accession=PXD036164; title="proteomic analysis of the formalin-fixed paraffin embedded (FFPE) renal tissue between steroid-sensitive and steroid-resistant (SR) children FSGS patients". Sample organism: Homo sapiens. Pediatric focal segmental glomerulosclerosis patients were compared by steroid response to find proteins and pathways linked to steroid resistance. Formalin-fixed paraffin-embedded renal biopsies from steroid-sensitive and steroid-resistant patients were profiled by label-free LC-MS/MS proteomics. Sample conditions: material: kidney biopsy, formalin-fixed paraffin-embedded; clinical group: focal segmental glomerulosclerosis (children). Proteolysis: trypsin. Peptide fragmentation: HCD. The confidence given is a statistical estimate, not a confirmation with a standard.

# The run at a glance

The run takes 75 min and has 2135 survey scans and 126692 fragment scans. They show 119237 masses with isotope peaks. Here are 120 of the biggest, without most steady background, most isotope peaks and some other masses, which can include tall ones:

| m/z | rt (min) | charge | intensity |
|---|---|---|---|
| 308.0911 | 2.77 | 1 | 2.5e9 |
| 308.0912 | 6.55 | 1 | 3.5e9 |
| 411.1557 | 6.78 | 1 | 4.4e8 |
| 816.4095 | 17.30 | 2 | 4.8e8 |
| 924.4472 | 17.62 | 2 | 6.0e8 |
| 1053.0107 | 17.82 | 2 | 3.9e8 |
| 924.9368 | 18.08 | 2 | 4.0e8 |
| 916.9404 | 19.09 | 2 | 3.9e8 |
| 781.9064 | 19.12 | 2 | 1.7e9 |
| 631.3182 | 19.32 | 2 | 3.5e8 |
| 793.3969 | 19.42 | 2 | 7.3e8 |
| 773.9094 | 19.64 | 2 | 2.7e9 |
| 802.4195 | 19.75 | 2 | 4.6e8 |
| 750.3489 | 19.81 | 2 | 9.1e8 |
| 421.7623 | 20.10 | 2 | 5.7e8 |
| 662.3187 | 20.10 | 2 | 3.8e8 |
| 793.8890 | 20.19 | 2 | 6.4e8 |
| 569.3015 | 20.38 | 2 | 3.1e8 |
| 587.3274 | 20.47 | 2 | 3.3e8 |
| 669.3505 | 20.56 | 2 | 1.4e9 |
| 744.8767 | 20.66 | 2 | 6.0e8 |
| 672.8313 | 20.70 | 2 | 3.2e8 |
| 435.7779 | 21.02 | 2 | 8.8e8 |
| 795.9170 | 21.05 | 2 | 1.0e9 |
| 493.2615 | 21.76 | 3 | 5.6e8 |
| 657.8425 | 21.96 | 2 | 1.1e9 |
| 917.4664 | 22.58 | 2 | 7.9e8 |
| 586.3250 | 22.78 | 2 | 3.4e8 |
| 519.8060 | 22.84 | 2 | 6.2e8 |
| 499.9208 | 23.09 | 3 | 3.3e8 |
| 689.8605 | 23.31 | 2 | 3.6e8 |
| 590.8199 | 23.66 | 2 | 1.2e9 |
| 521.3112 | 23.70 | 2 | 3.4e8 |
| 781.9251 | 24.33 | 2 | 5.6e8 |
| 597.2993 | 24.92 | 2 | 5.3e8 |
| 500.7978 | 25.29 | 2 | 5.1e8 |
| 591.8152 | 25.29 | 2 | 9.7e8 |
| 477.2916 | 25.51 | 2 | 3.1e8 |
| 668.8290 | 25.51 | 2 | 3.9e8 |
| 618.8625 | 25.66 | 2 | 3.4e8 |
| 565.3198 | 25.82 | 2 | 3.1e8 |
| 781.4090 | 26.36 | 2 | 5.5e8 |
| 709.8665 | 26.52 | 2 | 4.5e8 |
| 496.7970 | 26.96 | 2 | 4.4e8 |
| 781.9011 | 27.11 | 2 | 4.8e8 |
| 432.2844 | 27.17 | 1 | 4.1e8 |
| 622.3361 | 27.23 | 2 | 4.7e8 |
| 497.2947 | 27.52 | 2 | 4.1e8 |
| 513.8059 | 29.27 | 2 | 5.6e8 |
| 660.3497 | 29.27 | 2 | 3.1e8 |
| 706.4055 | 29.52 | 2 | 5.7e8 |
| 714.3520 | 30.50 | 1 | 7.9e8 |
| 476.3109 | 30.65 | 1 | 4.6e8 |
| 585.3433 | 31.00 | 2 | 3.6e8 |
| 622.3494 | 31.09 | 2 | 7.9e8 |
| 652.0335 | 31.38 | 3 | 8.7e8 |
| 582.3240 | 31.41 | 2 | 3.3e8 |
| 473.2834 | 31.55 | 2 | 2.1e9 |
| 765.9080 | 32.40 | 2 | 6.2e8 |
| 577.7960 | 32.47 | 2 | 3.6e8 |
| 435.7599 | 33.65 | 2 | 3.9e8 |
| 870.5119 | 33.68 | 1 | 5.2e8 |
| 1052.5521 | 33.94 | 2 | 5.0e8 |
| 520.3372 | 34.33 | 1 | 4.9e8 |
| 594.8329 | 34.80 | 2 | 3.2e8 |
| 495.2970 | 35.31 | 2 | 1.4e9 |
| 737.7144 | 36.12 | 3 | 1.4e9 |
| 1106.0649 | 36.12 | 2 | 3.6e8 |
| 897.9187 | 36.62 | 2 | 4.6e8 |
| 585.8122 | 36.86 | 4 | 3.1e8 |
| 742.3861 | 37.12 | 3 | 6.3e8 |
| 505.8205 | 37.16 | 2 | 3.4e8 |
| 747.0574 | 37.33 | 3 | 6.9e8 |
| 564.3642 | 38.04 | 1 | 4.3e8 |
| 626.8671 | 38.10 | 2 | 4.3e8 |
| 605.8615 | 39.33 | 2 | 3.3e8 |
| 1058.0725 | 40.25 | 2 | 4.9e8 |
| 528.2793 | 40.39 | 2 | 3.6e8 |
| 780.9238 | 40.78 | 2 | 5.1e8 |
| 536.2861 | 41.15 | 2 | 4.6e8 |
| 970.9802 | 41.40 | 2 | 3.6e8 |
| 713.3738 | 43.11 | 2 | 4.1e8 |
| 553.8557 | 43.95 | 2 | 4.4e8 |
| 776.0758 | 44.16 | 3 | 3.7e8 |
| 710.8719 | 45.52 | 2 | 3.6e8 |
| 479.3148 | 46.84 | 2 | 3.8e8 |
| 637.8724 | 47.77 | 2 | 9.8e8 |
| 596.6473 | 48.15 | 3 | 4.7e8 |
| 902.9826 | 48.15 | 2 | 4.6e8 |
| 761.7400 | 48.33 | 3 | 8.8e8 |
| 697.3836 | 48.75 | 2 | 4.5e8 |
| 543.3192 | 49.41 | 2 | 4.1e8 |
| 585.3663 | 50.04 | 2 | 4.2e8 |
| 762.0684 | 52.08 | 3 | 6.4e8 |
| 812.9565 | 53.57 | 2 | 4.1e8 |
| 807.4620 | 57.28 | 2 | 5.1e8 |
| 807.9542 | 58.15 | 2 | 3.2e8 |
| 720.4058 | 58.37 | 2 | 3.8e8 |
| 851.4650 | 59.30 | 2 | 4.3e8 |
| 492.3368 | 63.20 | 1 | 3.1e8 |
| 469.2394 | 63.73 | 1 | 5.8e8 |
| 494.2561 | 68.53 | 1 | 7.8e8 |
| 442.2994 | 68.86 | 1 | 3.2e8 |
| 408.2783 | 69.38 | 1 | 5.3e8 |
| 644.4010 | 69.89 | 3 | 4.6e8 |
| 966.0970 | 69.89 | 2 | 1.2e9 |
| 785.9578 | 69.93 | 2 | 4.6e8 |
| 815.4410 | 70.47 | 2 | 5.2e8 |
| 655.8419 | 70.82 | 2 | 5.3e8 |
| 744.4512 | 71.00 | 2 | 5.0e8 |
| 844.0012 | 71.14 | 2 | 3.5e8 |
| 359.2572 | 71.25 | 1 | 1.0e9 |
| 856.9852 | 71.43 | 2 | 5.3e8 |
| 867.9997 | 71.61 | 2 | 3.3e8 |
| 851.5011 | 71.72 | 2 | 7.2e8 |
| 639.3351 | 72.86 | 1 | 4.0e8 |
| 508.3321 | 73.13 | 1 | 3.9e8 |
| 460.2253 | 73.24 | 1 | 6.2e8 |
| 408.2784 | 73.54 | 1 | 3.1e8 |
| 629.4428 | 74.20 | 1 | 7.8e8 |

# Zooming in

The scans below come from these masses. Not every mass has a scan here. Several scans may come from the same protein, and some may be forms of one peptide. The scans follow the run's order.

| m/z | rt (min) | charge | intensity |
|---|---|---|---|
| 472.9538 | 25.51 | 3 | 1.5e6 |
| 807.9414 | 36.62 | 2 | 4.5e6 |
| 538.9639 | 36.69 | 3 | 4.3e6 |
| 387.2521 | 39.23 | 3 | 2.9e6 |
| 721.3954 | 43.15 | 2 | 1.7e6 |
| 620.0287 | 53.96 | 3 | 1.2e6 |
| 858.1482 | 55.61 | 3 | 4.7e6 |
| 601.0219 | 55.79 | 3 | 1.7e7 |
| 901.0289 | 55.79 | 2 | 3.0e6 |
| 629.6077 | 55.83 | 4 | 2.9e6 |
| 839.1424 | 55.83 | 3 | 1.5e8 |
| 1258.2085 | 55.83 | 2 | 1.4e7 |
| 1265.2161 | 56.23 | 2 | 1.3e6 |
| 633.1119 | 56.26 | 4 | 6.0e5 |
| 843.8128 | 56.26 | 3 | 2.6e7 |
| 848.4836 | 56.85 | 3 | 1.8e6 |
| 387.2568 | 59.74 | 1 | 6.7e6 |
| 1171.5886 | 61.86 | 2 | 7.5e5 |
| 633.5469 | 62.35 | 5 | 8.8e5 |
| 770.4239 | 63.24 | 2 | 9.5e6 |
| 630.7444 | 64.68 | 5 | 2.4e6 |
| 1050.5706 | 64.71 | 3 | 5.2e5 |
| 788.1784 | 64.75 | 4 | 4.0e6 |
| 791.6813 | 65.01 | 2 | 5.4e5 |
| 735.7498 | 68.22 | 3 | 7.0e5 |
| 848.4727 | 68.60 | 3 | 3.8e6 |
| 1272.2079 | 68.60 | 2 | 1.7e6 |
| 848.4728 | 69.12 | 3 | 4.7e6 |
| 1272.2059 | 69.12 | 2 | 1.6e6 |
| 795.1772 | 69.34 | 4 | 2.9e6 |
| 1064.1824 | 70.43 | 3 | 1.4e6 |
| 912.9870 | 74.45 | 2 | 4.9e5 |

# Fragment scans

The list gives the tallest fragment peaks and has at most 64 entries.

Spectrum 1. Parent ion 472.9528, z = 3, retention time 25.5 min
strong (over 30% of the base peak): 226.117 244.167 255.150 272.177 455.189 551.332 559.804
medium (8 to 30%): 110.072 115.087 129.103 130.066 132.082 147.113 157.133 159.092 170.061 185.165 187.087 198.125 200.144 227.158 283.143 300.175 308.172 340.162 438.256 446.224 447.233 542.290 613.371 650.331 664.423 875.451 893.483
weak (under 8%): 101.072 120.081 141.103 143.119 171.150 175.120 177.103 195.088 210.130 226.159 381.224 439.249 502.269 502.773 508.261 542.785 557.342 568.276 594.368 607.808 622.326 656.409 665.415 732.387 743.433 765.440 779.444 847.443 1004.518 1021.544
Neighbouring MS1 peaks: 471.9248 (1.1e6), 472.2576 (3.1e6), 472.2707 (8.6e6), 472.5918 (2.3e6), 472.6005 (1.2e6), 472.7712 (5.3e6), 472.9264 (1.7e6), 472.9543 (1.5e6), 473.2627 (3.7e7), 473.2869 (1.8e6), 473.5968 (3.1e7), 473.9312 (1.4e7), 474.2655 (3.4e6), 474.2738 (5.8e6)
Ions assigned: no assignments
Candidate: unassigned
Several fragments fit a peptide of similar m/z: WIPQNDLLGHPK [z=3] - y1 147.113, y2 244.167, y3 381.224, y5 551.332, y7 779.444, y8 893.483, y9 1021.544

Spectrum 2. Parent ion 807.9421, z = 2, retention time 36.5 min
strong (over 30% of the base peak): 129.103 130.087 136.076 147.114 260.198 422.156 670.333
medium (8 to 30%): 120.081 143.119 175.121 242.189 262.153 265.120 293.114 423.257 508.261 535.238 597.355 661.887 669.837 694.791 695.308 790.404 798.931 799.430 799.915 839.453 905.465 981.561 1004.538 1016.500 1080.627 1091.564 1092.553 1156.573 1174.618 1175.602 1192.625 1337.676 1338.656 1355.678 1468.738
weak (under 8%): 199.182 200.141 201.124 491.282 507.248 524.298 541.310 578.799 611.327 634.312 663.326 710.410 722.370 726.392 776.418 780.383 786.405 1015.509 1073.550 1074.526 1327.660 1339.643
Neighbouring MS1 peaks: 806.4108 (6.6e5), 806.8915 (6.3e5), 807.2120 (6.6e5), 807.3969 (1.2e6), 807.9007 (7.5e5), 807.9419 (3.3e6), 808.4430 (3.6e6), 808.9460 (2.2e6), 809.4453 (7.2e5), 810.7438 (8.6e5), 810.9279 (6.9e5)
Ions assigned: {"y1": 147.114, "y2": 260.198, "y3": 423.257, "y4": 524.298, "y6": 710.410, "y7": 839.453, "y8": 981.561, "y8(2+)": 491.282, "y9": 1080.627, "y10(2+)": 597.355, "y11(2+)": 661.887, "y12(2+)": 726.392, "b2": 293.114, "b3": 422.156, "b4": 535.238, "b5": 634.312, "b6": 776.418, "b7": 905.465, "b8": 1004.538, "b9": 1091.564, "b10": 1192.625, "b11": 1355.678, "b12": 1468.738, "y1-H2O": 129.103, "y1-NH3": 130.087, "y2-H2O": 242.189, "b9-H2O": 1073.550, "b9-NH3": 1074.526, "b10-H2O": 1174.618, "b10-NH3": 1175.602, "b11-H2O": 1337.676, "b11-NH3": 1338.656, "b11-NH3(2+)": 669.837, "a2": 265.120, "a4": 507.248, "p-H2O(2+)": 798.931, "p-NH3(2+)": 799.430, "Y immonium": 136.076}
Candidate: YEEIVK[Methyl]EVSTYIK
ID confidence: good
From: Elongation factor 1-alpha 1 (EEF1A1, P68104) (or a close relative)

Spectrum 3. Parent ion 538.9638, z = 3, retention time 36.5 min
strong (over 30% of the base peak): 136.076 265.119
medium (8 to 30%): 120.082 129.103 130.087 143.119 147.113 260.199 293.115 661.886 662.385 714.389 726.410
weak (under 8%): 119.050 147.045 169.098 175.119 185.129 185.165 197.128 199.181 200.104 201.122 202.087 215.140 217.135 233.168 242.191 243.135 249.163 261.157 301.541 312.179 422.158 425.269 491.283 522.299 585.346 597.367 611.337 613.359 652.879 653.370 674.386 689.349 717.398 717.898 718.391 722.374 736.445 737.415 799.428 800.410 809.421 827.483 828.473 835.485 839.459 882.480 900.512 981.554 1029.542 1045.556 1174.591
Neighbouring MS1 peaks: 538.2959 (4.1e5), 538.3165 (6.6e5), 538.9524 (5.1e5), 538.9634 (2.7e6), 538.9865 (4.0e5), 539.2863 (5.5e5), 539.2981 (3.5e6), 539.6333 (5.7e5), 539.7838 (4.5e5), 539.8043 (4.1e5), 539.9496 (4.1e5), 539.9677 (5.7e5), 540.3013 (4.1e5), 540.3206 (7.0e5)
The same neutral mass as scan 2, at another charge and at about the same time. Shared peaks include scan 2's y1, y2, y7, y8, y8(2+), y10(2+), y11(2+) and y12(2+).
Ions assigned: {"y1": 147.113, "y2": 260.199, "y5": 611.337, "y7": 839.459, "y8": 981.554, "y8(2+)": 491.283, "y10(2+)": 597.367, "y11(2+)": 661.886, "y12(2+)": 726.410, "b2": 293.115, "b3": 422.158, "y1-H2O": 129.103, "y1-NH3": 130.087, "y11-H2O(2+)": 652.879, "y11-NH3(2+)": 653.370, "y12-H2O(2+)": 717.398, "y12-NH3(2+)": 717.898, "b10-H2O": 1174.591, "a2": 265.119, "int(EI-CO)": 215.140, "int(EI)": 243.135, "Y immonium": 136.076, "y11(2+) iso1": 662.385}
Candidate: YEEIVK[Methyl]EVSTYIK
ID confidence: good
From: Elongation factor 1-alpha 1 (EEF1A1, P68104) (or a close relative)

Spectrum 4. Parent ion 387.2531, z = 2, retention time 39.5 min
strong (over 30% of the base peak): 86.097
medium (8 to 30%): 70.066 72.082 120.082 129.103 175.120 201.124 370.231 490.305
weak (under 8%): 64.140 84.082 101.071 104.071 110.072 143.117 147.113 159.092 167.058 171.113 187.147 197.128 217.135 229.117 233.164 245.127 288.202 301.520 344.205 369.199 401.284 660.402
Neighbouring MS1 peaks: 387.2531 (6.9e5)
Ions assigned: no assignments
Candidate: not identified

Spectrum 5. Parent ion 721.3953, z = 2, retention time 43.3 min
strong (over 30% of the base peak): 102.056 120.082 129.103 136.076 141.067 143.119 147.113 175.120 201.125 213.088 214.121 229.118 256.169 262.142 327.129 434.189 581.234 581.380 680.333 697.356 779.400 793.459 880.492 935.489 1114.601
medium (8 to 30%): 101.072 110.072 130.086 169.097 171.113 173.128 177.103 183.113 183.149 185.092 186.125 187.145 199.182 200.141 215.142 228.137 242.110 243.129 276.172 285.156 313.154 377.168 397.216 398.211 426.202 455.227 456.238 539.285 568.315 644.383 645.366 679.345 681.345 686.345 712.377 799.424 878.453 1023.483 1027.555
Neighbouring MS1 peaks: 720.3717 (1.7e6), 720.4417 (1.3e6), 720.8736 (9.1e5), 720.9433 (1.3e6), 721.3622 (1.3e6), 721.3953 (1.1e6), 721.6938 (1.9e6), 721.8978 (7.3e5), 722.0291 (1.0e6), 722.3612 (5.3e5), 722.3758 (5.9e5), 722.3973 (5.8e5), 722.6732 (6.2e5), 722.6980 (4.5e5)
Ions assigned: {"y1": 175.120, "y5": 581.380, "y7": 793.459, "y8": 880.492, "y9": 1027.555, "y10": 1114.601, "b2": 229.118, "b4-H2O": 397.216, "a1": 102.056, "a2": 201.125, "p-H2O(2+)": 712.377, "F immonium": 120.082}
Candidate: EVVSFSPDPLPVR
ID confidence: firm
From: Cytosolic endo-beta-N-acetylglucosaminidase (ENGASE, Q8NFI3)

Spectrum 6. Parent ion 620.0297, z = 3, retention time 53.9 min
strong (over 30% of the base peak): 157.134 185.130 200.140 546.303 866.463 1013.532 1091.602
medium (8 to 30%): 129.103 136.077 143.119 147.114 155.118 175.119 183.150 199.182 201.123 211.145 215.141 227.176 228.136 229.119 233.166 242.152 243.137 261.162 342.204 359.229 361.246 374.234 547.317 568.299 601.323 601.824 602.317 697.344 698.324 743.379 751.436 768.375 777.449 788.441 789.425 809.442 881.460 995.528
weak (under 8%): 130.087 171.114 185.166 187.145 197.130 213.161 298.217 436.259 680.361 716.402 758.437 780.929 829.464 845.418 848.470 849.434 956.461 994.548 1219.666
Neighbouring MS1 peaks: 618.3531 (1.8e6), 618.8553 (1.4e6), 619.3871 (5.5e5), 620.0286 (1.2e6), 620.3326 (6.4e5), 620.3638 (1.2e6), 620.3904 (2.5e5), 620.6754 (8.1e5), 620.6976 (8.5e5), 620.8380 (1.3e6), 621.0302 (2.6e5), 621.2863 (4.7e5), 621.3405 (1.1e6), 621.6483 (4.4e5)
Ions assigned: {"y1": 175.119, "y4": 568.299, "y5": 697.344, "y6": 768.375, "y7": 881.460, "y8": 994.548, "y9": 1091.602, "y9(2+)": 546.303, "y10": 1219.666, "y12(2+)": 716.402, "y13(2+)": 780.929, "b2": 185.130, "b3": 298.217, "y10-H2O(2+)": 601.323, "y10-NH3(2+)": 601.824, "a2": 157.134, "int(IEV)": 342.204}
Candidate: ALIEVLQPLIAEH[Carbamidomethyl]QAR
ID confidence: fair
From: Tryptophan--tRNA ligase, cytoplasmic (WARS1, P23381), if the peptide is right

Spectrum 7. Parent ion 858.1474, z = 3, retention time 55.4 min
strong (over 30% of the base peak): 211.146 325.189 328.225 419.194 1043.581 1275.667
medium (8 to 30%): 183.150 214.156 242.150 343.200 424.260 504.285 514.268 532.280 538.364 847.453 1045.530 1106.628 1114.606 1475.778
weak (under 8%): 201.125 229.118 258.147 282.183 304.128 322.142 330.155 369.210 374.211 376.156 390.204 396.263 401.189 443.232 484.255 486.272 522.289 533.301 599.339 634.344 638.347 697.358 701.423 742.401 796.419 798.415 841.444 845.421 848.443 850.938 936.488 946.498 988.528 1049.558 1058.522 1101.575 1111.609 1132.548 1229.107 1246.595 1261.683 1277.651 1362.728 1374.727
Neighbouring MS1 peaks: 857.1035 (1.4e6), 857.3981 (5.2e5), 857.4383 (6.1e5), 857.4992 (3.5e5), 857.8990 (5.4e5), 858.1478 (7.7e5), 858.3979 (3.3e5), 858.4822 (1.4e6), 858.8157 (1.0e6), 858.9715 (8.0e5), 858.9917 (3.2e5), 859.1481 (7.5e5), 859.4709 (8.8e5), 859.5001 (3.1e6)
Ions assigned: {"y4": 533.301, "y5": 634.344, "y7": 847.453, "y9": 1043.581, "y9(2+)": 522.289, "y10": 1114.606, "y11": 1261.683, "y12": 1362.728, "b2": 229.118, "b6": 599.339, "b11": 1111.609, "y4-H2O(2+)": 258.147, "a2": 201.125}
Candidate: VETGVLKPGMVVTFAPVNVTTE[Carbamidomethyl]VK
ID confidence: speculative
From: Elongation factor 1-alpha 1 (EEF1A1, P68104) (or a close relative), if the peptide is right

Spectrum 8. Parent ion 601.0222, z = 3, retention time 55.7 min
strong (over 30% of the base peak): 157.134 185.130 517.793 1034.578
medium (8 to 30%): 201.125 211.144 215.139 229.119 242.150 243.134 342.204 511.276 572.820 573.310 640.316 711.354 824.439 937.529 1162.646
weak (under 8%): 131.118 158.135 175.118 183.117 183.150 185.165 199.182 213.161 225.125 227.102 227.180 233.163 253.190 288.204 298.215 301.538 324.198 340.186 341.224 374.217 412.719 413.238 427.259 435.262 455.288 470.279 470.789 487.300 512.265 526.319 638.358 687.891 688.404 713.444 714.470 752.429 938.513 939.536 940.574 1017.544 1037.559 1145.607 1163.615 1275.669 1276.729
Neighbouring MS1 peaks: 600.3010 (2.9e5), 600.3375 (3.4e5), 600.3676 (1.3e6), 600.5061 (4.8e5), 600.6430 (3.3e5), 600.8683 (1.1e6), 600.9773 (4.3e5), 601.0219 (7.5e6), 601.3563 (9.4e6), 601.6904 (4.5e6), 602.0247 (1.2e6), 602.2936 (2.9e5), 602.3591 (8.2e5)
Ions assigned: {"y1": 175.118, "y3": 374.217, "y4": 511.276, "y5": 640.316, "y6": 711.354, "y7": 824.439, "y7(2+)": 412.719, "y8": 937.529, "y9": 1034.578, "y9(2+)": 517.793, "y10": 1162.646, "y11(2+)": 638.358, "y12(2+)": 687.891, "y13(2+)": 752.429, "b2": 185.130, "b3": 298.215, "b4": 427.259, "b5": 526.319, "y9-NH3": 1017.544, "y10-NH3": 1145.607, "y10-H2O(2+)": 572.820, "y10-NH3(2+)": 573.310, "a2": 157.134, "int(PL-CO)": 183.150, "int(VL-CO)": 185.165, "int(EV-CO)": 201.125, "int(PL)": 211.144, "int(VL)": 213.161, "int(IE-CO)": 215.139, "int(IE-H2O)": 225.125, "int(EV)": 229.119, "int(LQ)": 242.150, "int(IE)": 243.134, "int(IEV)": 342.204, "int(LIEV)": 455.288, "a2 iso1": 158.135}
Candidate: ALIEVLQPLIAEHQAR
ID confidence: firm
From: Tryptophan--tRNA ligase, cytoplasmic (WARS1, P23381)

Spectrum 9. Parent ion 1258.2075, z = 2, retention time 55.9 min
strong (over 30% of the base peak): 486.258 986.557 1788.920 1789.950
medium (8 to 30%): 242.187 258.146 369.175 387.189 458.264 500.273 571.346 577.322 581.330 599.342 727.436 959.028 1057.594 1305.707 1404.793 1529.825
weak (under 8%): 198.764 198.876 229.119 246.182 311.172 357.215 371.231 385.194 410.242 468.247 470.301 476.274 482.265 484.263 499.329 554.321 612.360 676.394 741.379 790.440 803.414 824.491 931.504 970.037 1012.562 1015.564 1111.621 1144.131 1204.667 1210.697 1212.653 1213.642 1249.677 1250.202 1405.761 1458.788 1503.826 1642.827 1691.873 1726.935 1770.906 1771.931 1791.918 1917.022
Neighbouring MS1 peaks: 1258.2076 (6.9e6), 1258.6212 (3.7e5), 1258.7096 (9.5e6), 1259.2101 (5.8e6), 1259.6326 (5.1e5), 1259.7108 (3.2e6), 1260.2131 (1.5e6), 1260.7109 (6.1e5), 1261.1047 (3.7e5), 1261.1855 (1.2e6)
Ions assigned: {"y2": 246.182, "y4": 476.274, "y5": 577.322, "y6": 676.394, "y7": 790.440, "y9": 986.557, "y10": 1057.594, "y11": 1204.667, "y12": 1305.707, "y13": 1404.793, "y14": 1503.826, "y16": 1691.873, "y18": 1917.022, "y18(2+)": 959.028, "y19(2+)": 1015.564, "y22(2+)": 1144.131, "b2": 229.119, "b4": 387.189, "b5": 486.258, "b6": 599.342, "b7": 727.436, "b8": 824.491, "b10": 1012.562, "b11": 1111.621, "b12": 1210.697, "b14": 1458.788, "b15": 1529.825, "b19(2+)": 970.037, "y3-H2O": 357.215, "y4-H2O": 458.264, "y17-NH3": 1771.931, "b4-H2O": 369.175, "b5-H2O": 468.247, "b6-H2O": 581.330, "a6": 571.346, "p-NH3(2+)": 1249.677, "int(LK)": 242.187, "int(TGV)": 258.146, "int(PVN)": 311.172, "int(TGVL)": 371.231, "int(PGMV)": 385.194, "int(PVNV)": 410.242, "int(PGMVV)": 484.263}
Candidate: VETGVLKPGMVVTFAPVNVTTEVK
ID confidence: firm
From: Elongation factor 1-alpha 1 (EEF1A1, P68104) (or a close relative)

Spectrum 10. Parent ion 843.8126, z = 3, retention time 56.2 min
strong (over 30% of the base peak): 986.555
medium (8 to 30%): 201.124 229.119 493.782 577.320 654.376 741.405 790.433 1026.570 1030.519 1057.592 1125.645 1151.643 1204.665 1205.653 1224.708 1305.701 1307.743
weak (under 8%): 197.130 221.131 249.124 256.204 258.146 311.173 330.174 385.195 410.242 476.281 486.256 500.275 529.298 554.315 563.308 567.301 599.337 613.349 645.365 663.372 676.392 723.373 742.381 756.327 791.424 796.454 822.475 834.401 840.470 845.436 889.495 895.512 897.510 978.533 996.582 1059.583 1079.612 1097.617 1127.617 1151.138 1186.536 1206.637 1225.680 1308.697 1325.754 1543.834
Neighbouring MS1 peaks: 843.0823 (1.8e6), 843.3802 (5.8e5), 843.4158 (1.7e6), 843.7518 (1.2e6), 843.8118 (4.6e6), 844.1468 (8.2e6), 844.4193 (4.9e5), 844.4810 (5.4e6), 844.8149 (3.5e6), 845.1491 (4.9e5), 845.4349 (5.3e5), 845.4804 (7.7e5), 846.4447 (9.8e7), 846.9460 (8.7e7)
Against scan 9, the neutral mass is about 14.02 Da heavier. Recurring here: scan 9's b6, y5, y6, y7, y9, y10, y11 and y12. Shifted by that mass, divided by the ion's charge: scan 9's b10 to 1026.570, b11 to 1125.645, b12 to 1224.708, b15 to 1543.834, y22(2+) to 1151.138.
Ions assigned: {"y5": 577.320, "y6": 676.392, "y7": 790.433, "y8": 889.495, "y9": 986.555, "y9(2+)": 493.782, "y10": 1057.592, "y10(2+)": 529.298, "y11": 1204.665, "y12": 1305.701, "y22(2+)": 1151.138, "b2": 229.119, "b5": 486.256, "b6": 599.337, "b9": 895.512, "b10": 1026.570, "b11": 1125.645, "b12": 1224.708, "b13": 1325.754, "b13(2+)": 663.372, "b15": 1543.834, "b11-H2O(2+)": 554.315, "b13-H2O": 1307.743, "b13-H2O(2+)": 654.376, "a2": 201.124, "int(PV)": 197.130, "int(TF-CO)": 221.131, "int(TF)": 249.124, "int(LK[Methyl])": 256.204, "int(TGV)": 258.146, "int(PVN)": 311.173, "int(PVNV)": 410.242, "y22(2+) iso1": 1151.643}
Candidate: VETGVLK[Methyl]PGMVVTFAPVNVTTEVK
ID confidence: fair
From: Elongation factor 1-alpha 1 (EEF1A1, P68104) (or a close relative), if the peptide is right

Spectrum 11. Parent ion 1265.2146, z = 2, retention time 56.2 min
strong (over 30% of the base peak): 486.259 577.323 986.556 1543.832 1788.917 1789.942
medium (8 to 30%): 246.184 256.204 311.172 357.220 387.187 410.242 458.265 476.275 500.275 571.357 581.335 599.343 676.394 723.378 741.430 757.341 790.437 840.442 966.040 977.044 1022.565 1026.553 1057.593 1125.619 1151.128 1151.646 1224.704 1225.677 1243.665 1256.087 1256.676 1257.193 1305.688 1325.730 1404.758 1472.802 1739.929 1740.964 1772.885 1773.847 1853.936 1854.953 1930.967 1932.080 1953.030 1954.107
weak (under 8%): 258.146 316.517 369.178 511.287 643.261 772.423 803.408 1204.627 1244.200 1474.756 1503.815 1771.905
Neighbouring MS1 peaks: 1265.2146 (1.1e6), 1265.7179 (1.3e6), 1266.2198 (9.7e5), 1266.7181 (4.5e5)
Against scan 9, the neutral mass is about 14.01 Da heavier. The peaks in common include that scan's y4, y5, y6, y7, y9, y10, y12 and y14. Moved by the same mass: scan 9's b10 to 1026.553, b11 to 1125.619, b12 to 1224.704, b14 to 1472.802, b15 to 1543.832.
Ions assigned: {"y2": 246.184, "y4": 476.275, "y5": 577.323, "y6": 676.394, "y7": 790.437, "y9": 986.556, "y10": 1057.593, "y12": 1305.688, "y13": 1404.758, "y14": 1503.815, "y18(2+)": 966.040, "y19(2+)": 1022.565, "y22(2+)": 1151.128, "b4": 387.187, "b5": 486.259, "b6": 599.343, "b10": 1026.553, "b11": 1125.619, "b12": 1224.704, "b13": 1325.730, "b14": 1472.802, "b15": 1543.832, "b15(2+)": 772.423, "b19(2+)": 977.044, "y4-H2O": 458.265, "y17-NH3": 1771.905, "b4-H2O": 369.178, "b6-H2O": 581.335, "p-NH3(2+)": 1256.676, "int(LK[Methyl])": 256.204, "int(TGV)": 258.146, "int(PVN)": 311.172, "int(PVNVT)": 511.287}
Candidate: VETGVLK[Methyl]PGMVVTFAPVNVTTEVK
ID confidence: good
From: Elongation factor 1-alpha 1 (EEF1A1, P68104) (or a close relative)

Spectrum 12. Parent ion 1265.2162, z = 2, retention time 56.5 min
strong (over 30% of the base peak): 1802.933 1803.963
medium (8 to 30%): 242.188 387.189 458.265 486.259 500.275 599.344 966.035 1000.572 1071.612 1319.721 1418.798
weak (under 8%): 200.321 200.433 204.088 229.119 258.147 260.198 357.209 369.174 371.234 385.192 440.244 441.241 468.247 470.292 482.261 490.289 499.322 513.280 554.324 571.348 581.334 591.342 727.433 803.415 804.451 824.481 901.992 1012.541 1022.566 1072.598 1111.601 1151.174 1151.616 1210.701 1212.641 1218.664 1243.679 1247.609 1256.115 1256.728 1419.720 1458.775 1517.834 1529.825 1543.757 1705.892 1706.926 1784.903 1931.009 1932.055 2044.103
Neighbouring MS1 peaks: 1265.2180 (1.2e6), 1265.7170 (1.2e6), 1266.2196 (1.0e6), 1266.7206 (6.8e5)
Same precursor as scan 11 and at about the same time. A modification may sit on another residue here, which would move the fragments between the two sites. Recurring here: that scan's b4, b5, b6, y18(2+) and y19(2+).
Ions assigned: {"y2": 260.198, "y4": 490.289, "y5": 591.342, "y7": 804.451, "y9": 1000.572, "y10": 1071.612, "y11": 1218.664, "y12": 1319.721, "y13": 1418.798, "y14": 1517.834, "y16": 1705.892, "y17(2+)": 901.992, "y18(2+)": 966.035, "y19(2+)": 1022.566, "b2": 229.119, "b4": 387.189, "b5": 486.259, "b6": 599.344, "b7": 727.433, "b8": 824.481, "b10": 1012.541, "b11": 1111.601, "b12": 1210.701, "b14": 1458.775, "b15": 1529.825, "y2-H2O": 242.188, "y3-H2O": 371.234, "b4-H2O": 369.174, "b5-H2O": 468.247, "b6-H2O": 581.334, "a5": 458.265, "a6": 571.348, "int(TGV)": 258.147, "int(PGMV)": 385.192}
Candidate: VETGVLKPGMVVTFAPVNVTTEVK[Methyl]
ID confidence: fair
Next best: VETGVLKPGMVVTFAPVNVTTE[Methyl]VK (speculative)
From: Elongation factor 1-alpha 1 (EEF1A1, P68104) (or a close relative)

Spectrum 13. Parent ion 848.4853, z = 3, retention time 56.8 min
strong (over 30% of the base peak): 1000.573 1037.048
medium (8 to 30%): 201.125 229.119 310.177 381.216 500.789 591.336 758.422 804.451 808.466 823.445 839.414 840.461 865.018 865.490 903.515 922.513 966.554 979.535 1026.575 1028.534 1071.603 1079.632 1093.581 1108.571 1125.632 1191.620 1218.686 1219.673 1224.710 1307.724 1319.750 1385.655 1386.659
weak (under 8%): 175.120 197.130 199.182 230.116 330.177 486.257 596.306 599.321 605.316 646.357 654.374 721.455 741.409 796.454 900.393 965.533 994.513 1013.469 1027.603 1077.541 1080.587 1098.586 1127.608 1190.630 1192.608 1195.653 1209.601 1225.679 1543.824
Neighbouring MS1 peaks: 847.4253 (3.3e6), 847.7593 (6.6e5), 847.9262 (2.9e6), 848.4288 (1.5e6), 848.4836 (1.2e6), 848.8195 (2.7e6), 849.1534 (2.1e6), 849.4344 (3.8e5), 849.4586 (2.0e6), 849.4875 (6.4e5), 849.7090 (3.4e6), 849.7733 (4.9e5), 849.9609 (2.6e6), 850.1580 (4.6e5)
Ions assigned: {"y5": 591.336, "y7": 804.451, "y8": 903.515, "y9": 1000.573, "y9(2+)": 500.789, "y10": 1071.603, "y11": 1218.686, "b2": 229.119, "b5": 486.257, "b10": 1026.575, "b11": 1125.632, "b12": 1224.710, "b13-H2O": 1307.724, "b13-H2O(2+)": 654.374, "a2": 201.125}
Candidate: VETGVLK[Methyl]PGMVVTFAPVNVTTE[Methyl]VK
ID confidence: speculative
Next best: VETGVLK[Methyl]PGMVVTFAPVNVTTEVK[Methyl] (speculative)
From: Elongation factor 1-alpha 1 (EEF1A1, P68104) (or a close relative), if the peptide is right

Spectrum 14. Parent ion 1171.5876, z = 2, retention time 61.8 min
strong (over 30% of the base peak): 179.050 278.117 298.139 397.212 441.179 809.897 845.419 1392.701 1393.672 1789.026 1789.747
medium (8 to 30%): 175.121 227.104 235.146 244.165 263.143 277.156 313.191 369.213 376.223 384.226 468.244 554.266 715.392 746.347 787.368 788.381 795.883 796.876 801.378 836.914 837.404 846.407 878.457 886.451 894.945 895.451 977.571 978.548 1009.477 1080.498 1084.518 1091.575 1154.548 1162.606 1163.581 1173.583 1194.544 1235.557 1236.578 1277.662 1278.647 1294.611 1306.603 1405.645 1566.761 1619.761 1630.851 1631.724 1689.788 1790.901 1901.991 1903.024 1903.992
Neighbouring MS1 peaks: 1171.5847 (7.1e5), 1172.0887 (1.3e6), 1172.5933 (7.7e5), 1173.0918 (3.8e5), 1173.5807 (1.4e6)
Ions assigned: {"y1": 179.050, "y2": 278.117, "y3": 441.179, "y4": 554.266, "y14(2+)": 801.378, "b3": 313.191, "b4": 384.226, "b9": 977.571, "b12": 1277.662, "b13": 1392.701, "b15(2+)": 809.897, "b16(2+)": 845.419, "b17(2+)": 894.945, "b18": 1901.991, "b16-NH3(2+)": 836.914, "b17-NH3(2+)": 886.451, "int(PEA)": 298.139, "int(VIY)": 376.223, "int(PEAV)": 397.212, "b17(2+) iso1": 895.451}
Candidate: VVNAPIFHVNADDPEAVIYVC[Carbamidomethyl]
ID confidence: firm
From: 2-oxoglutarate dehydrogenase-like, mitochondrial (OGDHL, Q9ULD0)

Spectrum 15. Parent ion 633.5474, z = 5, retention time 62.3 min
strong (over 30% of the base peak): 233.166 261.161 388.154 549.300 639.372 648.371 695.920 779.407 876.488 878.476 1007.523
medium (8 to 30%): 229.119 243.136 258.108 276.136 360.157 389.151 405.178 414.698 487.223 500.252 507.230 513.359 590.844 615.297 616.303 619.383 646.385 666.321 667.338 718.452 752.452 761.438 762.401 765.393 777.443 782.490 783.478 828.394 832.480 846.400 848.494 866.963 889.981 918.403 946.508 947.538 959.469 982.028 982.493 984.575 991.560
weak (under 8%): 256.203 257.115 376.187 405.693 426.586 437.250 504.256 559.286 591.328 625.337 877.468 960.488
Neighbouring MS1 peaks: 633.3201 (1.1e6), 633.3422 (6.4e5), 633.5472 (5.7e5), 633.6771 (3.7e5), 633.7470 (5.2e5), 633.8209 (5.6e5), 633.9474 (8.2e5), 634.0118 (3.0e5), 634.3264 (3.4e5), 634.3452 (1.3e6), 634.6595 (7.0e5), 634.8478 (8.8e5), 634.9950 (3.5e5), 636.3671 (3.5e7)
Ions assigned: {"y4": 513.359, "y10(2+)": 590.844, "y11(2+)": 639.372, "y11(3+)": 426.586, "y12(2+)": 695.920, "y13(2+)": 752.452, "y14(2+)": 832.480, "y15(2+)": 889.981, "y16(2+)": 946.508, "y17(2+)": 982.028, "b5": 500.252, "b9": 846.400, "b10": 959.469, "b9-H2O": 828.394, "b9-H2O(2+)": 414.698, "int(LDC[Carbamidomethyl])": 389.151}
Candidate: K[Methyl]DGNASGTTLLEALDC[Carbamidomethyl]ILPPTRPTDKPLR
ID confidence: speculative
Next best: KD[Methyl]GNASGTTLLEALDC[Carbamidomethyl]ILPPTRPTDKPLR (speculative)
From: Elongation factor 1-alpha 1 (EEF1A1, P68104) (or a close relative), if the peptide is right

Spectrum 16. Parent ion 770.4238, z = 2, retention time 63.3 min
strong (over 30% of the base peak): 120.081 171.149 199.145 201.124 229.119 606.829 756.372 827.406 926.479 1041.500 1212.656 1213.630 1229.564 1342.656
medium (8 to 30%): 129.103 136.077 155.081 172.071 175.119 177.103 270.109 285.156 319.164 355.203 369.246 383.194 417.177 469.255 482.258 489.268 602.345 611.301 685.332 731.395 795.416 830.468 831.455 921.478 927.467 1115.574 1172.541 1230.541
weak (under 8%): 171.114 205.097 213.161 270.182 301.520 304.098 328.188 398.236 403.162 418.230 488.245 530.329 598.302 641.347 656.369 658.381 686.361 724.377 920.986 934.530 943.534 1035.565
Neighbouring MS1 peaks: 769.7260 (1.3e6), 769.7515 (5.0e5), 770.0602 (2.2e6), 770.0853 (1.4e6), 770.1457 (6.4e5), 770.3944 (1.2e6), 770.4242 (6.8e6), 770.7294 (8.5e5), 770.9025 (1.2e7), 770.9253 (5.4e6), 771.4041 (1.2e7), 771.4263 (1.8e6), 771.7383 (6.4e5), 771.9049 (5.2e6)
Ions assigned: {"y3": 319.164, "y4": 418.230, "y5": 489.268, "y6": 602.345, "y7": 731.395, "y8": 830.468, "y9": 943.534, "y11": 1115.574, "y12": 1212.656, "y12(2+)": 606.829, "y13(2+)": 656.369, "b2": 229.119, "b3": 328.188, "b5": 482.258, "y1-H2O": 129.103, "y12-NH3(2+)": 598.302, "a2": 201.124, "int(PGD)": 270.109, "int(PGDI)": 383.194, "int(PGDIVE)": 611.301}
Candidate: DIVPGDIVEIAVGDK
ID confidence: firm
From: Sarcoplasmic/endoplasmic reticulum calcium ATPase 2 (ATP2A2, P16615)
Apparently also in the isolation window: VVIGMDVAASEFFR [z=2] - y1 175.119, b2 199.145, y3 469.255, y5 685.332, y6 756.372, y7 827.406, y8 926.479, y9 1041.500, y10 1172.541, y11 1229.564, y12 1342.656

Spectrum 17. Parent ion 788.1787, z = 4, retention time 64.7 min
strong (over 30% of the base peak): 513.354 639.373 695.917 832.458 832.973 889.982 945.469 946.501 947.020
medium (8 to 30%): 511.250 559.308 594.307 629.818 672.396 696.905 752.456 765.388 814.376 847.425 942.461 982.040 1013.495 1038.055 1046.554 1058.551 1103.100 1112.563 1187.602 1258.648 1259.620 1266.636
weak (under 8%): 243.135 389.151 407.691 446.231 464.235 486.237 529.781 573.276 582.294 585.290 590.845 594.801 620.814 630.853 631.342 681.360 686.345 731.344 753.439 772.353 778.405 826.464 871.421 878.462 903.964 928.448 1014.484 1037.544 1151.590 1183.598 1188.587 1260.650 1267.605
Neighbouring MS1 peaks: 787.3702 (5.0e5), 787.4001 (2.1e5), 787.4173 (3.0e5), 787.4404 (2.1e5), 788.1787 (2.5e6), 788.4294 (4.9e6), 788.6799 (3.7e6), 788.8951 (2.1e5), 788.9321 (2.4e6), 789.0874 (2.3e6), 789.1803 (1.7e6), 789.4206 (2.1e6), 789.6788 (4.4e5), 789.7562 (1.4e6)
Ions assigned: {"y4": 513.354, "y7": 826.464, "y10(2+)": 590.845, "y11(2+)": 639.373, "y12(2+)": 695.917, "y13(2+)": 752.456, "y14(2+)": 832.458, "y15(2+)": 889.982, "y16(3+)": 631.342, "y17(2+)": 982.040, "y18(2+)": 1046.554, "y19(2+)": 1103.100, "b5": 486.237, "b8": 731.344, "b10": 945.469, "b11": 1058.551, "b11(2+)": 529.781, "b12": 1187.602, "b12(2+)": 594.307, "b13": 1258.648, "b13(2+)": 629.818, "y11-NH3(2+)": 630.853, "y18-H2O(2+)": 1037.544, "y18-NH3(2+)": 1038.055, "b9-H2O": 814.376, "b9-H2O(2+)": 407.691, "b10-NH3": 928.448, "b10-H2O(2+)": 464.235, "b12-H2O(2+)": 585.290, "b13-H2O(2+)": 620.814, "b17-H2O(2+)": 871.421, "int(LE)": 243.135, "int(LDC[Carbamidomethyl])": 389.151}
Candidate: KDGNASGTTLLEALDC[Carbamidomethyl]ILPPTRPTDKPLR
ID confidence: firm
From: Elongation factor 1-alpha 1 (EEF1A1, P68104) (or a close relative)

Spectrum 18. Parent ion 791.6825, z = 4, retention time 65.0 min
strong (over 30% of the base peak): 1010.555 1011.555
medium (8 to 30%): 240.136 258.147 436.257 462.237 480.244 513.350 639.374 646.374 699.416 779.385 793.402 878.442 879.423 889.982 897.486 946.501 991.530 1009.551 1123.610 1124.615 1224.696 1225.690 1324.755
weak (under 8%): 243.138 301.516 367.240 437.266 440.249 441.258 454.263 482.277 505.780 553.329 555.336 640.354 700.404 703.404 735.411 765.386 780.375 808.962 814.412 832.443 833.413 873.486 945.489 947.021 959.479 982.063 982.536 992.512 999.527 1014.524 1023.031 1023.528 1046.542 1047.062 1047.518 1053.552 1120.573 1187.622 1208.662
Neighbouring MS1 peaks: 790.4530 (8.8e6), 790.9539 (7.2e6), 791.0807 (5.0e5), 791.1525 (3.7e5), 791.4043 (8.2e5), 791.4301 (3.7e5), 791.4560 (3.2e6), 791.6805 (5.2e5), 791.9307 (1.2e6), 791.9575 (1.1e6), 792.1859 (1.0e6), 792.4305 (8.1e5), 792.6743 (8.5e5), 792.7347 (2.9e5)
Ions assigned: {"y4": 513.350, "y11(2+)": 639.374, "y15(2+)": 889.982, "y17(2+)": 982.063, "b2": 258.147, "b10": 959.479, "b10(2+)": 480.244, "b19(2+)": 992.512, "b2-H2O": 240.136, "b17-H2O(2+)": 878.442}
Candidate: K[Methyl]DGNASGTTLLEALDC[Carbamidomethyl]ILPPTRPTDKPLR
ID confidence: speculative
Next best: KD[Methyl]GNASGTTLLEALDC[Carbamidomethyl]ILPPTRPTDKPLR (speculative)
From: Elongation factor 1-alpha 1 (EEF1A1, P68104) (or a close relative), if the peptide is right

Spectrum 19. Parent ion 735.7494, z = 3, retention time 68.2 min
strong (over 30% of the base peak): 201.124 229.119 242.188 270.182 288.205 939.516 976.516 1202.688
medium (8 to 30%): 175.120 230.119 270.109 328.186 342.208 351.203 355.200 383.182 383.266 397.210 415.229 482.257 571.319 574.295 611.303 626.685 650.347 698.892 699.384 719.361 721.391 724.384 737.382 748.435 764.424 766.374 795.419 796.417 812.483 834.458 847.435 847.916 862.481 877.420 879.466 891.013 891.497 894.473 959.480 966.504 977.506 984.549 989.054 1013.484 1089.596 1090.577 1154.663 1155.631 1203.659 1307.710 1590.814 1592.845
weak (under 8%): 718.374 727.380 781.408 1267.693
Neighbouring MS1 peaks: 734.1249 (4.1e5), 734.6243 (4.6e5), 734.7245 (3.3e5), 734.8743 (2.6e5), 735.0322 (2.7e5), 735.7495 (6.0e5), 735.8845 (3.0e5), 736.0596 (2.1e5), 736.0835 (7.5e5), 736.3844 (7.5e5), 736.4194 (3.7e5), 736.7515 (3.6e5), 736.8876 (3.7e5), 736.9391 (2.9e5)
Relative to scan 16, this peptide measures about 665.39 Da heavier. Recurring here: that scan's b2, b3 and b5. Shifted by that mass, divided by the ion's charge: that scan's y3 to 984.549 (y9 here), y5 to 1154.663 (y11 here), y12(2+) to 939.516 (y18(2+) here), y13(2+) to 989.054 (y19(2+) here).
Ions assigned: {"y1": 175.120, "y2": 288.205, "y5": 571.319, "y7": 812.483, "y9": 984.549, "y11": 1154.663, "y13(2+)": 698.892, "y14(2+)": 748.435, "y16(2+)": 862.481, "y18(2+)": 939.516, "y18(3+)": 626.685, "y19(2+)": 989.054, "b2": 229.119, "b3": 328.186, "b5": 482.257, "b12-H2O": 1203.659, "a2": 201.124, "int(K[Methyl]V)": 242.188, "int(PGD)": 270.109, "int(PADI)": 397.210, "int(PGDIVE)": 611.303}
Candidate: DIVPGDIVEIAVGDK[Methyl]VPADIR
ID confidence: fair
Next best: DIVPGDIVEIAVGD[Methyl]KVPADIR (speculative)
From: Sarcoplasmic/endoplasmic reticulum calcium ATPase 2 (ATP2A2, P16615)

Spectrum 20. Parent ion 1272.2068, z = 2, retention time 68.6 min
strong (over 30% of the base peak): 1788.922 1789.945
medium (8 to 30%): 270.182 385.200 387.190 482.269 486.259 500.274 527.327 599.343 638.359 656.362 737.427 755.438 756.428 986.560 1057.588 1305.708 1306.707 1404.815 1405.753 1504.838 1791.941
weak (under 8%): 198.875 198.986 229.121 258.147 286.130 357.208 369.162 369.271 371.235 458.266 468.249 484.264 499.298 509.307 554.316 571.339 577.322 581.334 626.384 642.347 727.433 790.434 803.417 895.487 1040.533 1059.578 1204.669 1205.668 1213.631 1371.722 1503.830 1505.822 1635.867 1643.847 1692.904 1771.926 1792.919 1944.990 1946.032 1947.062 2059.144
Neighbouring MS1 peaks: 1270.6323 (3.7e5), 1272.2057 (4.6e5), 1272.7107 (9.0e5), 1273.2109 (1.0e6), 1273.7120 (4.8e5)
Against scan 9, this peptide measures about 28.00 Da heavier. The peaks in common include that scan's b6, y5, y7, y9, y10, y11, y12 and y14. Shifted by that mass: scan 9's b7 to 755.438.
Ions assigned: {"y5": 577.322, "y7": 790.434, "y9": 986.560, "y10": 1057.588, "y11": 1204.669, "y12": 1305.708, "y14": 1503.830, "b2": 229.121, "b4": 387.190, "b5": 486.259, "b6": 599.343, "b7": 755.438, "b10": 1040.533, "y3-H2O": 357.208, "y4-H2O": 458.266, "y17-NH3": 1771.926, "y23-H2O(2+)": 1213.631, "b5-H2O": 468.249, "b6-H2O": 581.334, "b7-H2O": 737.427, "int(TGV)": 258.147, "int(GVL)": 270.182, "int(PGMVV)": 484.264, "y11 iso1": 1205.668, "y12 iso1": 1306.707, "y14 iso1": 1504.838}
Candidate: VETGVLK[Formyl]PGMVVTFAPVNVTTEVK
ID confidence: good
From: Elongation factor 1-alpha 1 (EEF1A1, P68104) (or a close relative)

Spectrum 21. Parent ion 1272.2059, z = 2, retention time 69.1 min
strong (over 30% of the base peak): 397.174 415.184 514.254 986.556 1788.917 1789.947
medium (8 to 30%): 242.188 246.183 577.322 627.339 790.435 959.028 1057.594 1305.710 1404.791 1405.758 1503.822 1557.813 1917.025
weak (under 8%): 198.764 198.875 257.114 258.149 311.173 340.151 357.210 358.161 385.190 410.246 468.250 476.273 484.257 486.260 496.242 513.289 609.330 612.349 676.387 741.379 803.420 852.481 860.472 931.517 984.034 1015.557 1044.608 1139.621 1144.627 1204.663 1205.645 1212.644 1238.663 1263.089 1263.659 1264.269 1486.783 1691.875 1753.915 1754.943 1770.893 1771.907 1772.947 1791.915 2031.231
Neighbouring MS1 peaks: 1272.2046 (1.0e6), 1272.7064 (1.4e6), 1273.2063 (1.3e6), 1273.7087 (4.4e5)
The same precursor as scan 20. A modification may sit on another residue here, which would move the fragments between the two sites. Shared peaks include scan 20's y5, y7, y9, y10, y11, y12 and y14.
Ions assigned: {"y2": 246.183, "y4": 476.273, "y5": 577.322, "y6": 676.387, "y7": 790.435, "y9": 986.556, "y10": 1057.594, "y11": 1204.663, "y12": 1305.710, "y13": 1404.791, "y14": 1503.822, "y16": 1691.875, "y18": 1917.025, "y18(2+)": 959.028, "y19(2+)": 1015.557, "b2": 257.114, "b3": 358.161, "b4": 415.184, "b5": 514.254, "b6": 627.339, "b8": 852.481, "b11": 1139.621, "b12": 1238.663, "b14": 1486.783, "b15": 1557.813, "b19(2+)": 984.034, "y3-H2O": 357.210, "y17-NH3": 1771.907, "b3-H2O": 340.151, "b4-H2O": 397.174, "b5-H2O": 496.242, "b6-H2O": 609.330, "a5": 486.260, "p-NH3(2+)": 1263.659, "int(LK)": 242.188, "int(PVN)": 311.173, "int(PGMV)": 385.190, "int(PGMVV)": 484.257}
Candidate: [Formyl]-VETGVLKPGMVVTFAPVNVTTEVK
ID confidence: good
From: Elongation factor 1-alpha 1 (EEF1A1, P68104) (or a close relative)

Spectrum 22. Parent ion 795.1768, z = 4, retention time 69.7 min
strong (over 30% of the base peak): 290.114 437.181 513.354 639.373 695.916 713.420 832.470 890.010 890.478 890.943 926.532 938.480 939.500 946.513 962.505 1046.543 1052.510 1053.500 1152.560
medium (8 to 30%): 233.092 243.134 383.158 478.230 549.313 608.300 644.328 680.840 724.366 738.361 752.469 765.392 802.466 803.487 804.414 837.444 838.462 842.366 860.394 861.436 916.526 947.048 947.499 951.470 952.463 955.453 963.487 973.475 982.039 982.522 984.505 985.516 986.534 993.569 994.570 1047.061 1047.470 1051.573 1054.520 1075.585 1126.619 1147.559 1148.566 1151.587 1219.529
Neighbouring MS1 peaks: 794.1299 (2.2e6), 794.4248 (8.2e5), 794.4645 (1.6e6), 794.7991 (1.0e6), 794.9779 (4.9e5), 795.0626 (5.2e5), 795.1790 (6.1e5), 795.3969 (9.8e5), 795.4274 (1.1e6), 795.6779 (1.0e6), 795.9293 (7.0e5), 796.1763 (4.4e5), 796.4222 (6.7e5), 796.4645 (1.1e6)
Ions assigned: no assignments
Candidate: unidentified

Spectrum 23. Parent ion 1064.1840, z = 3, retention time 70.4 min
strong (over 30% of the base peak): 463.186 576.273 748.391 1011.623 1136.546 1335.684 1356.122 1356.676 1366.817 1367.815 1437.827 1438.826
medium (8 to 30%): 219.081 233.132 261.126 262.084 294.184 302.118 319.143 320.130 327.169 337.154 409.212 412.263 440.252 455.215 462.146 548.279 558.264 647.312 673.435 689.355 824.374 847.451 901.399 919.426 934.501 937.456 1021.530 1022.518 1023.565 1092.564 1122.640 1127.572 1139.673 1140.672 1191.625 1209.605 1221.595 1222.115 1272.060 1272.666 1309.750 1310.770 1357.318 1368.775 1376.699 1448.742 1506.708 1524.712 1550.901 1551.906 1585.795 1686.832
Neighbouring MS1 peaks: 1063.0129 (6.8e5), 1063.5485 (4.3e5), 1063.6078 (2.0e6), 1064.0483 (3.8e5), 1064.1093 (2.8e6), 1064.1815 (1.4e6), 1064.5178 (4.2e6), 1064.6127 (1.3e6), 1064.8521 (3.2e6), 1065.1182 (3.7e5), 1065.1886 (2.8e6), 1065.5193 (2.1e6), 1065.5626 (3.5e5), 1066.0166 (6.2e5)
Ions assigned: {"y2": 294.184, "y3": 409.212, "y6": 748.391, "y7": 847.451, "y8": 934.501, "y9": 1021.530, "y10": 1092.564, "y11": 1191.625, "y13": 1335.684, "y14": 1448.742, "y15": 1585.795, "y21(2+)": 1136.546, "y23(2+)": 1221.595, "b2": 219.081, "b3": 320.130, "y21-H2O(2+)": 1127.572, "b3-H2O": 302.118, "b4-H2O": 462.146, "b9-H2O": 901.399, "b17-H2O(2+)": 919.426, "int(PATG)": 327.169, "int(PATGI)": 440.252, "int(IPED)": 455.215}
Candidate: SMTC[Carbamidomethyl]PATGIPEDMLTHIGSVASSVPLEDFK
ID confidence: firm
From: 2-oxoglutarate dehydrogenase-like, mitochondrial (OGDHL, Q9ULD0)
Apparently also in the isolation window: M[Oxidation]ISDLIAGGIQPLQNLSVLK [z=2] - b2 261.126, b4 463.186, b5 576.273, b6 689.355, y9 1011.623, y13 1366.817

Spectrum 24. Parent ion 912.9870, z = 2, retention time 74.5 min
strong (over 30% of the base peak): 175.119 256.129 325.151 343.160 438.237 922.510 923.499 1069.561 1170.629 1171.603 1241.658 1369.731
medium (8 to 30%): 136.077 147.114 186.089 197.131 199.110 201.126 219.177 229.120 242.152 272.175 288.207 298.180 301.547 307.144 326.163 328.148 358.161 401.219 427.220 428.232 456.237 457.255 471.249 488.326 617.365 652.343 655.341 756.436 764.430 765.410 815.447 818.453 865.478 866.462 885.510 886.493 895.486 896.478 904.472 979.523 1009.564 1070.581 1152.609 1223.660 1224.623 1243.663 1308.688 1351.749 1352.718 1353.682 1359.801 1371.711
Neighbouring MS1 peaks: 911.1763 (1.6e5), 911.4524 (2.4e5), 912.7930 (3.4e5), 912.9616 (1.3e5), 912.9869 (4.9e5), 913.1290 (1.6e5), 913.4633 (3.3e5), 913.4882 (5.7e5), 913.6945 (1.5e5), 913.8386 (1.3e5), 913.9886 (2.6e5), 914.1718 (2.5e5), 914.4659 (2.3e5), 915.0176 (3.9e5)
Ions assigned: {"y1": 175.119, "y2": 288.207, "y4": 488.326, "y5": 617.365, "y6": 764.430, "y7": 865.478, "y8": 922.510, "y9": 1069.561, "y10": 1170.629, "y11": 1241.658, "y12": 1369.731, "b2": 256.129, "b3": 343.160, "b4": 456.237, "b6": 655.341, "y10-H2O": 1152.609, "y11-H2O": 1223.660, "y11-NH3": 1224.623, "b3-H2O": 325.151, "b4-H2O": 438.237, "p-NH3(2+)": 904.472, "int(SL)": 201.126, "int(LQ)": 242.152}
Candidate: [Formyl]-VQSLQATFGTFESILR
ID confidence: good
From: Cytoskeleton-associated protein 4 (CKAP4, Q07065)

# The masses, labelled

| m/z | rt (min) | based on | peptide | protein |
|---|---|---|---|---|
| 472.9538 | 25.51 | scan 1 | not assigned | - |
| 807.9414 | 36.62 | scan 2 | YEEIVK[Methyl]EVSTYIK | EEF1A1 (or a close relative) |
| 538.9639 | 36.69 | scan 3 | YEEIVK[Methyl]EVSTYIK | EEF1A1 (or a close relative) |
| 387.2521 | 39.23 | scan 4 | not assigned | - |
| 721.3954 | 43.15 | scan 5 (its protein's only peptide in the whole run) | EVVSFSPDPLPVR | ENGASE (rests on one peptide) |
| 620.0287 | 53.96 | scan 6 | ALIEVLQPLIAEH[Carbamidomethyl]QAR (uncertain) | WARS1, if the peptide is right |
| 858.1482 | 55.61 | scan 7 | VETGVLKPGMVVTFAPVNVTTE[Carbamidomethyl]VK (only a guess) | EEF1A1 (or a close relative), if the peptide is right |
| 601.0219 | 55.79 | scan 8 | ALIEVLQPLIAEHQAR | WARS1 |
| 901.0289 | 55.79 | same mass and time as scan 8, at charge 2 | ALIEVLQPLIAEHQAR | WARS1 |
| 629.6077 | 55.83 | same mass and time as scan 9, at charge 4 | VETGVLKPGMVVTFAPVNVTTEVK | EEF1A1 (or a close relative) |
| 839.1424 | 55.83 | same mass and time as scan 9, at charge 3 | VETGVLKPGMVVTFAPVNVTTEVK | EEF1A1 (or a close relative) |
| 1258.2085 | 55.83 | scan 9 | VETGVLKPGMVVTFAPVNVTTEVK | EEF1A1 (or a close relative) |
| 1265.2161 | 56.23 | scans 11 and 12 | VETGVLK[Methyl]PGMVVTFAPVNVTTEVK | EEF1A1 (or a close relative) |
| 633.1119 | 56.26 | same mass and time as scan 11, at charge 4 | VETGVLK[Methyl]PGMVVTFAPVNVTTEVK | EEF1A1 (or a close relative) |
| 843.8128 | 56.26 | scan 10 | VETGVLK[Methyl]PGMVVTFAPVNVTTEVK (uncertain) | EEF1A1 (or a close relative), if the peptide is right |
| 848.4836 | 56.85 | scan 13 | VETGVLK[Methyl]PGMVVTFAPVNVTTE[Methyl]VK (only a guess) | EEF1A1 (or a close relative), if the peptide is right |
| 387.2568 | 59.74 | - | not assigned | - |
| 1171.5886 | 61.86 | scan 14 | VVNAPIFHVNADDPEAVIYVC[Carbamidomethyl] | OGDHL |
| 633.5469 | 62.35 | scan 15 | K[Methyl]DGNASGTTLLEALDC[Carbamidomethyl]ILPPTRPTDKPLR (only a guess) | EEF1A1 (or a close relative), if the peptide is right |
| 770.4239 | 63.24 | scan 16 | DIVPGDIVEIAVGDK | ATP2A2 |
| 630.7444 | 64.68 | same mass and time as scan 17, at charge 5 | KDGNASGTTLLEALDC[Carbamidomethyl]ILPPTRPTDKPLR | EEF1A1 (or a close relative) |
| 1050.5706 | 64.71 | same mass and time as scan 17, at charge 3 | KDGNASGTTLLEALDC[Carbamidomethyl]ILPPTRPTDKPLR | EEF1A1 (or a close relative) |
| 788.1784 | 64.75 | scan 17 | KDGNASGTTLLEALDC[Carbamidomethyl]ILPPTRPTDKPLR | EEF1A1 (or a close relative) |
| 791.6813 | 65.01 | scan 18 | K[Methyl]DGNASGTTLLEALDC[Carbamidomethyl]ILPPTRPTDKPLR (only a guess) | EEF1A1 (or a close relative), if the peptide is right |
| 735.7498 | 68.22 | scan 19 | DIVPGDIVEIAVGDK[Methyl]VPADIR (site uncertain) | ATP2A2 |
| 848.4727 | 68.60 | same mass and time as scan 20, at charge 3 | VETGVLK[Formyl]PGMVVTFAPVNVTTEVK | EEF1A1 (or a close relative) |
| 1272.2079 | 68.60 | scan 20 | VETGVLK[Formyl]PGMVVTFAPVNVTTEVK | EEF1A1 (or a close relative) |
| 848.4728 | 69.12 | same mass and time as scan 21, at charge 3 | [Formyl]-VETGVLKPGMVVTFAPVNVTTEVK | EEF1A1 (or a close relative) |
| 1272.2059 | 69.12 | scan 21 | [Formyl]-VETGVLKPGMVVTFAPVNVTTEVK | EEF1A1 (or a close relative) |
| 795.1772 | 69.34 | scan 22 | not assigned | - |
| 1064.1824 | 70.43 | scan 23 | SMTC[Carbamidomethyl]PATGIPEDMLTHIGSVASSVPLEDFK | OGDHL |
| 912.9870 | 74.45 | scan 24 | [Formyl]-VQSLQATFGTFESILR | CKAP4 |

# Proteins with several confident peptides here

- Scans 2, 3, 9, 11, 12, 17, 20 and 21: 3 peptides of Elongation factor 1-alpha 1 (EEF1A1, P68104). These scans cover residues 167-179, 219-247 and 267-290 of its 462 residues. Each could also come from a close relative. Scans 7, 10, 13, 15 and 18 may belong here too.
- Scans 14 and 23: 2 peptides of 2-oxoglutarate dehydrogenase-like, mitochondrial (OGDHL, Q9ULD0). These scans cover residues 454-474 and 588-617 of its 1010 residues.
- Scans 16 and 19: 2 peptides of Sarcoplasmic/endoplasmic reticulum calcium ATPase 2 (ATP2A2, P16615). These scans cover residues 144-164 of its 1042 residues.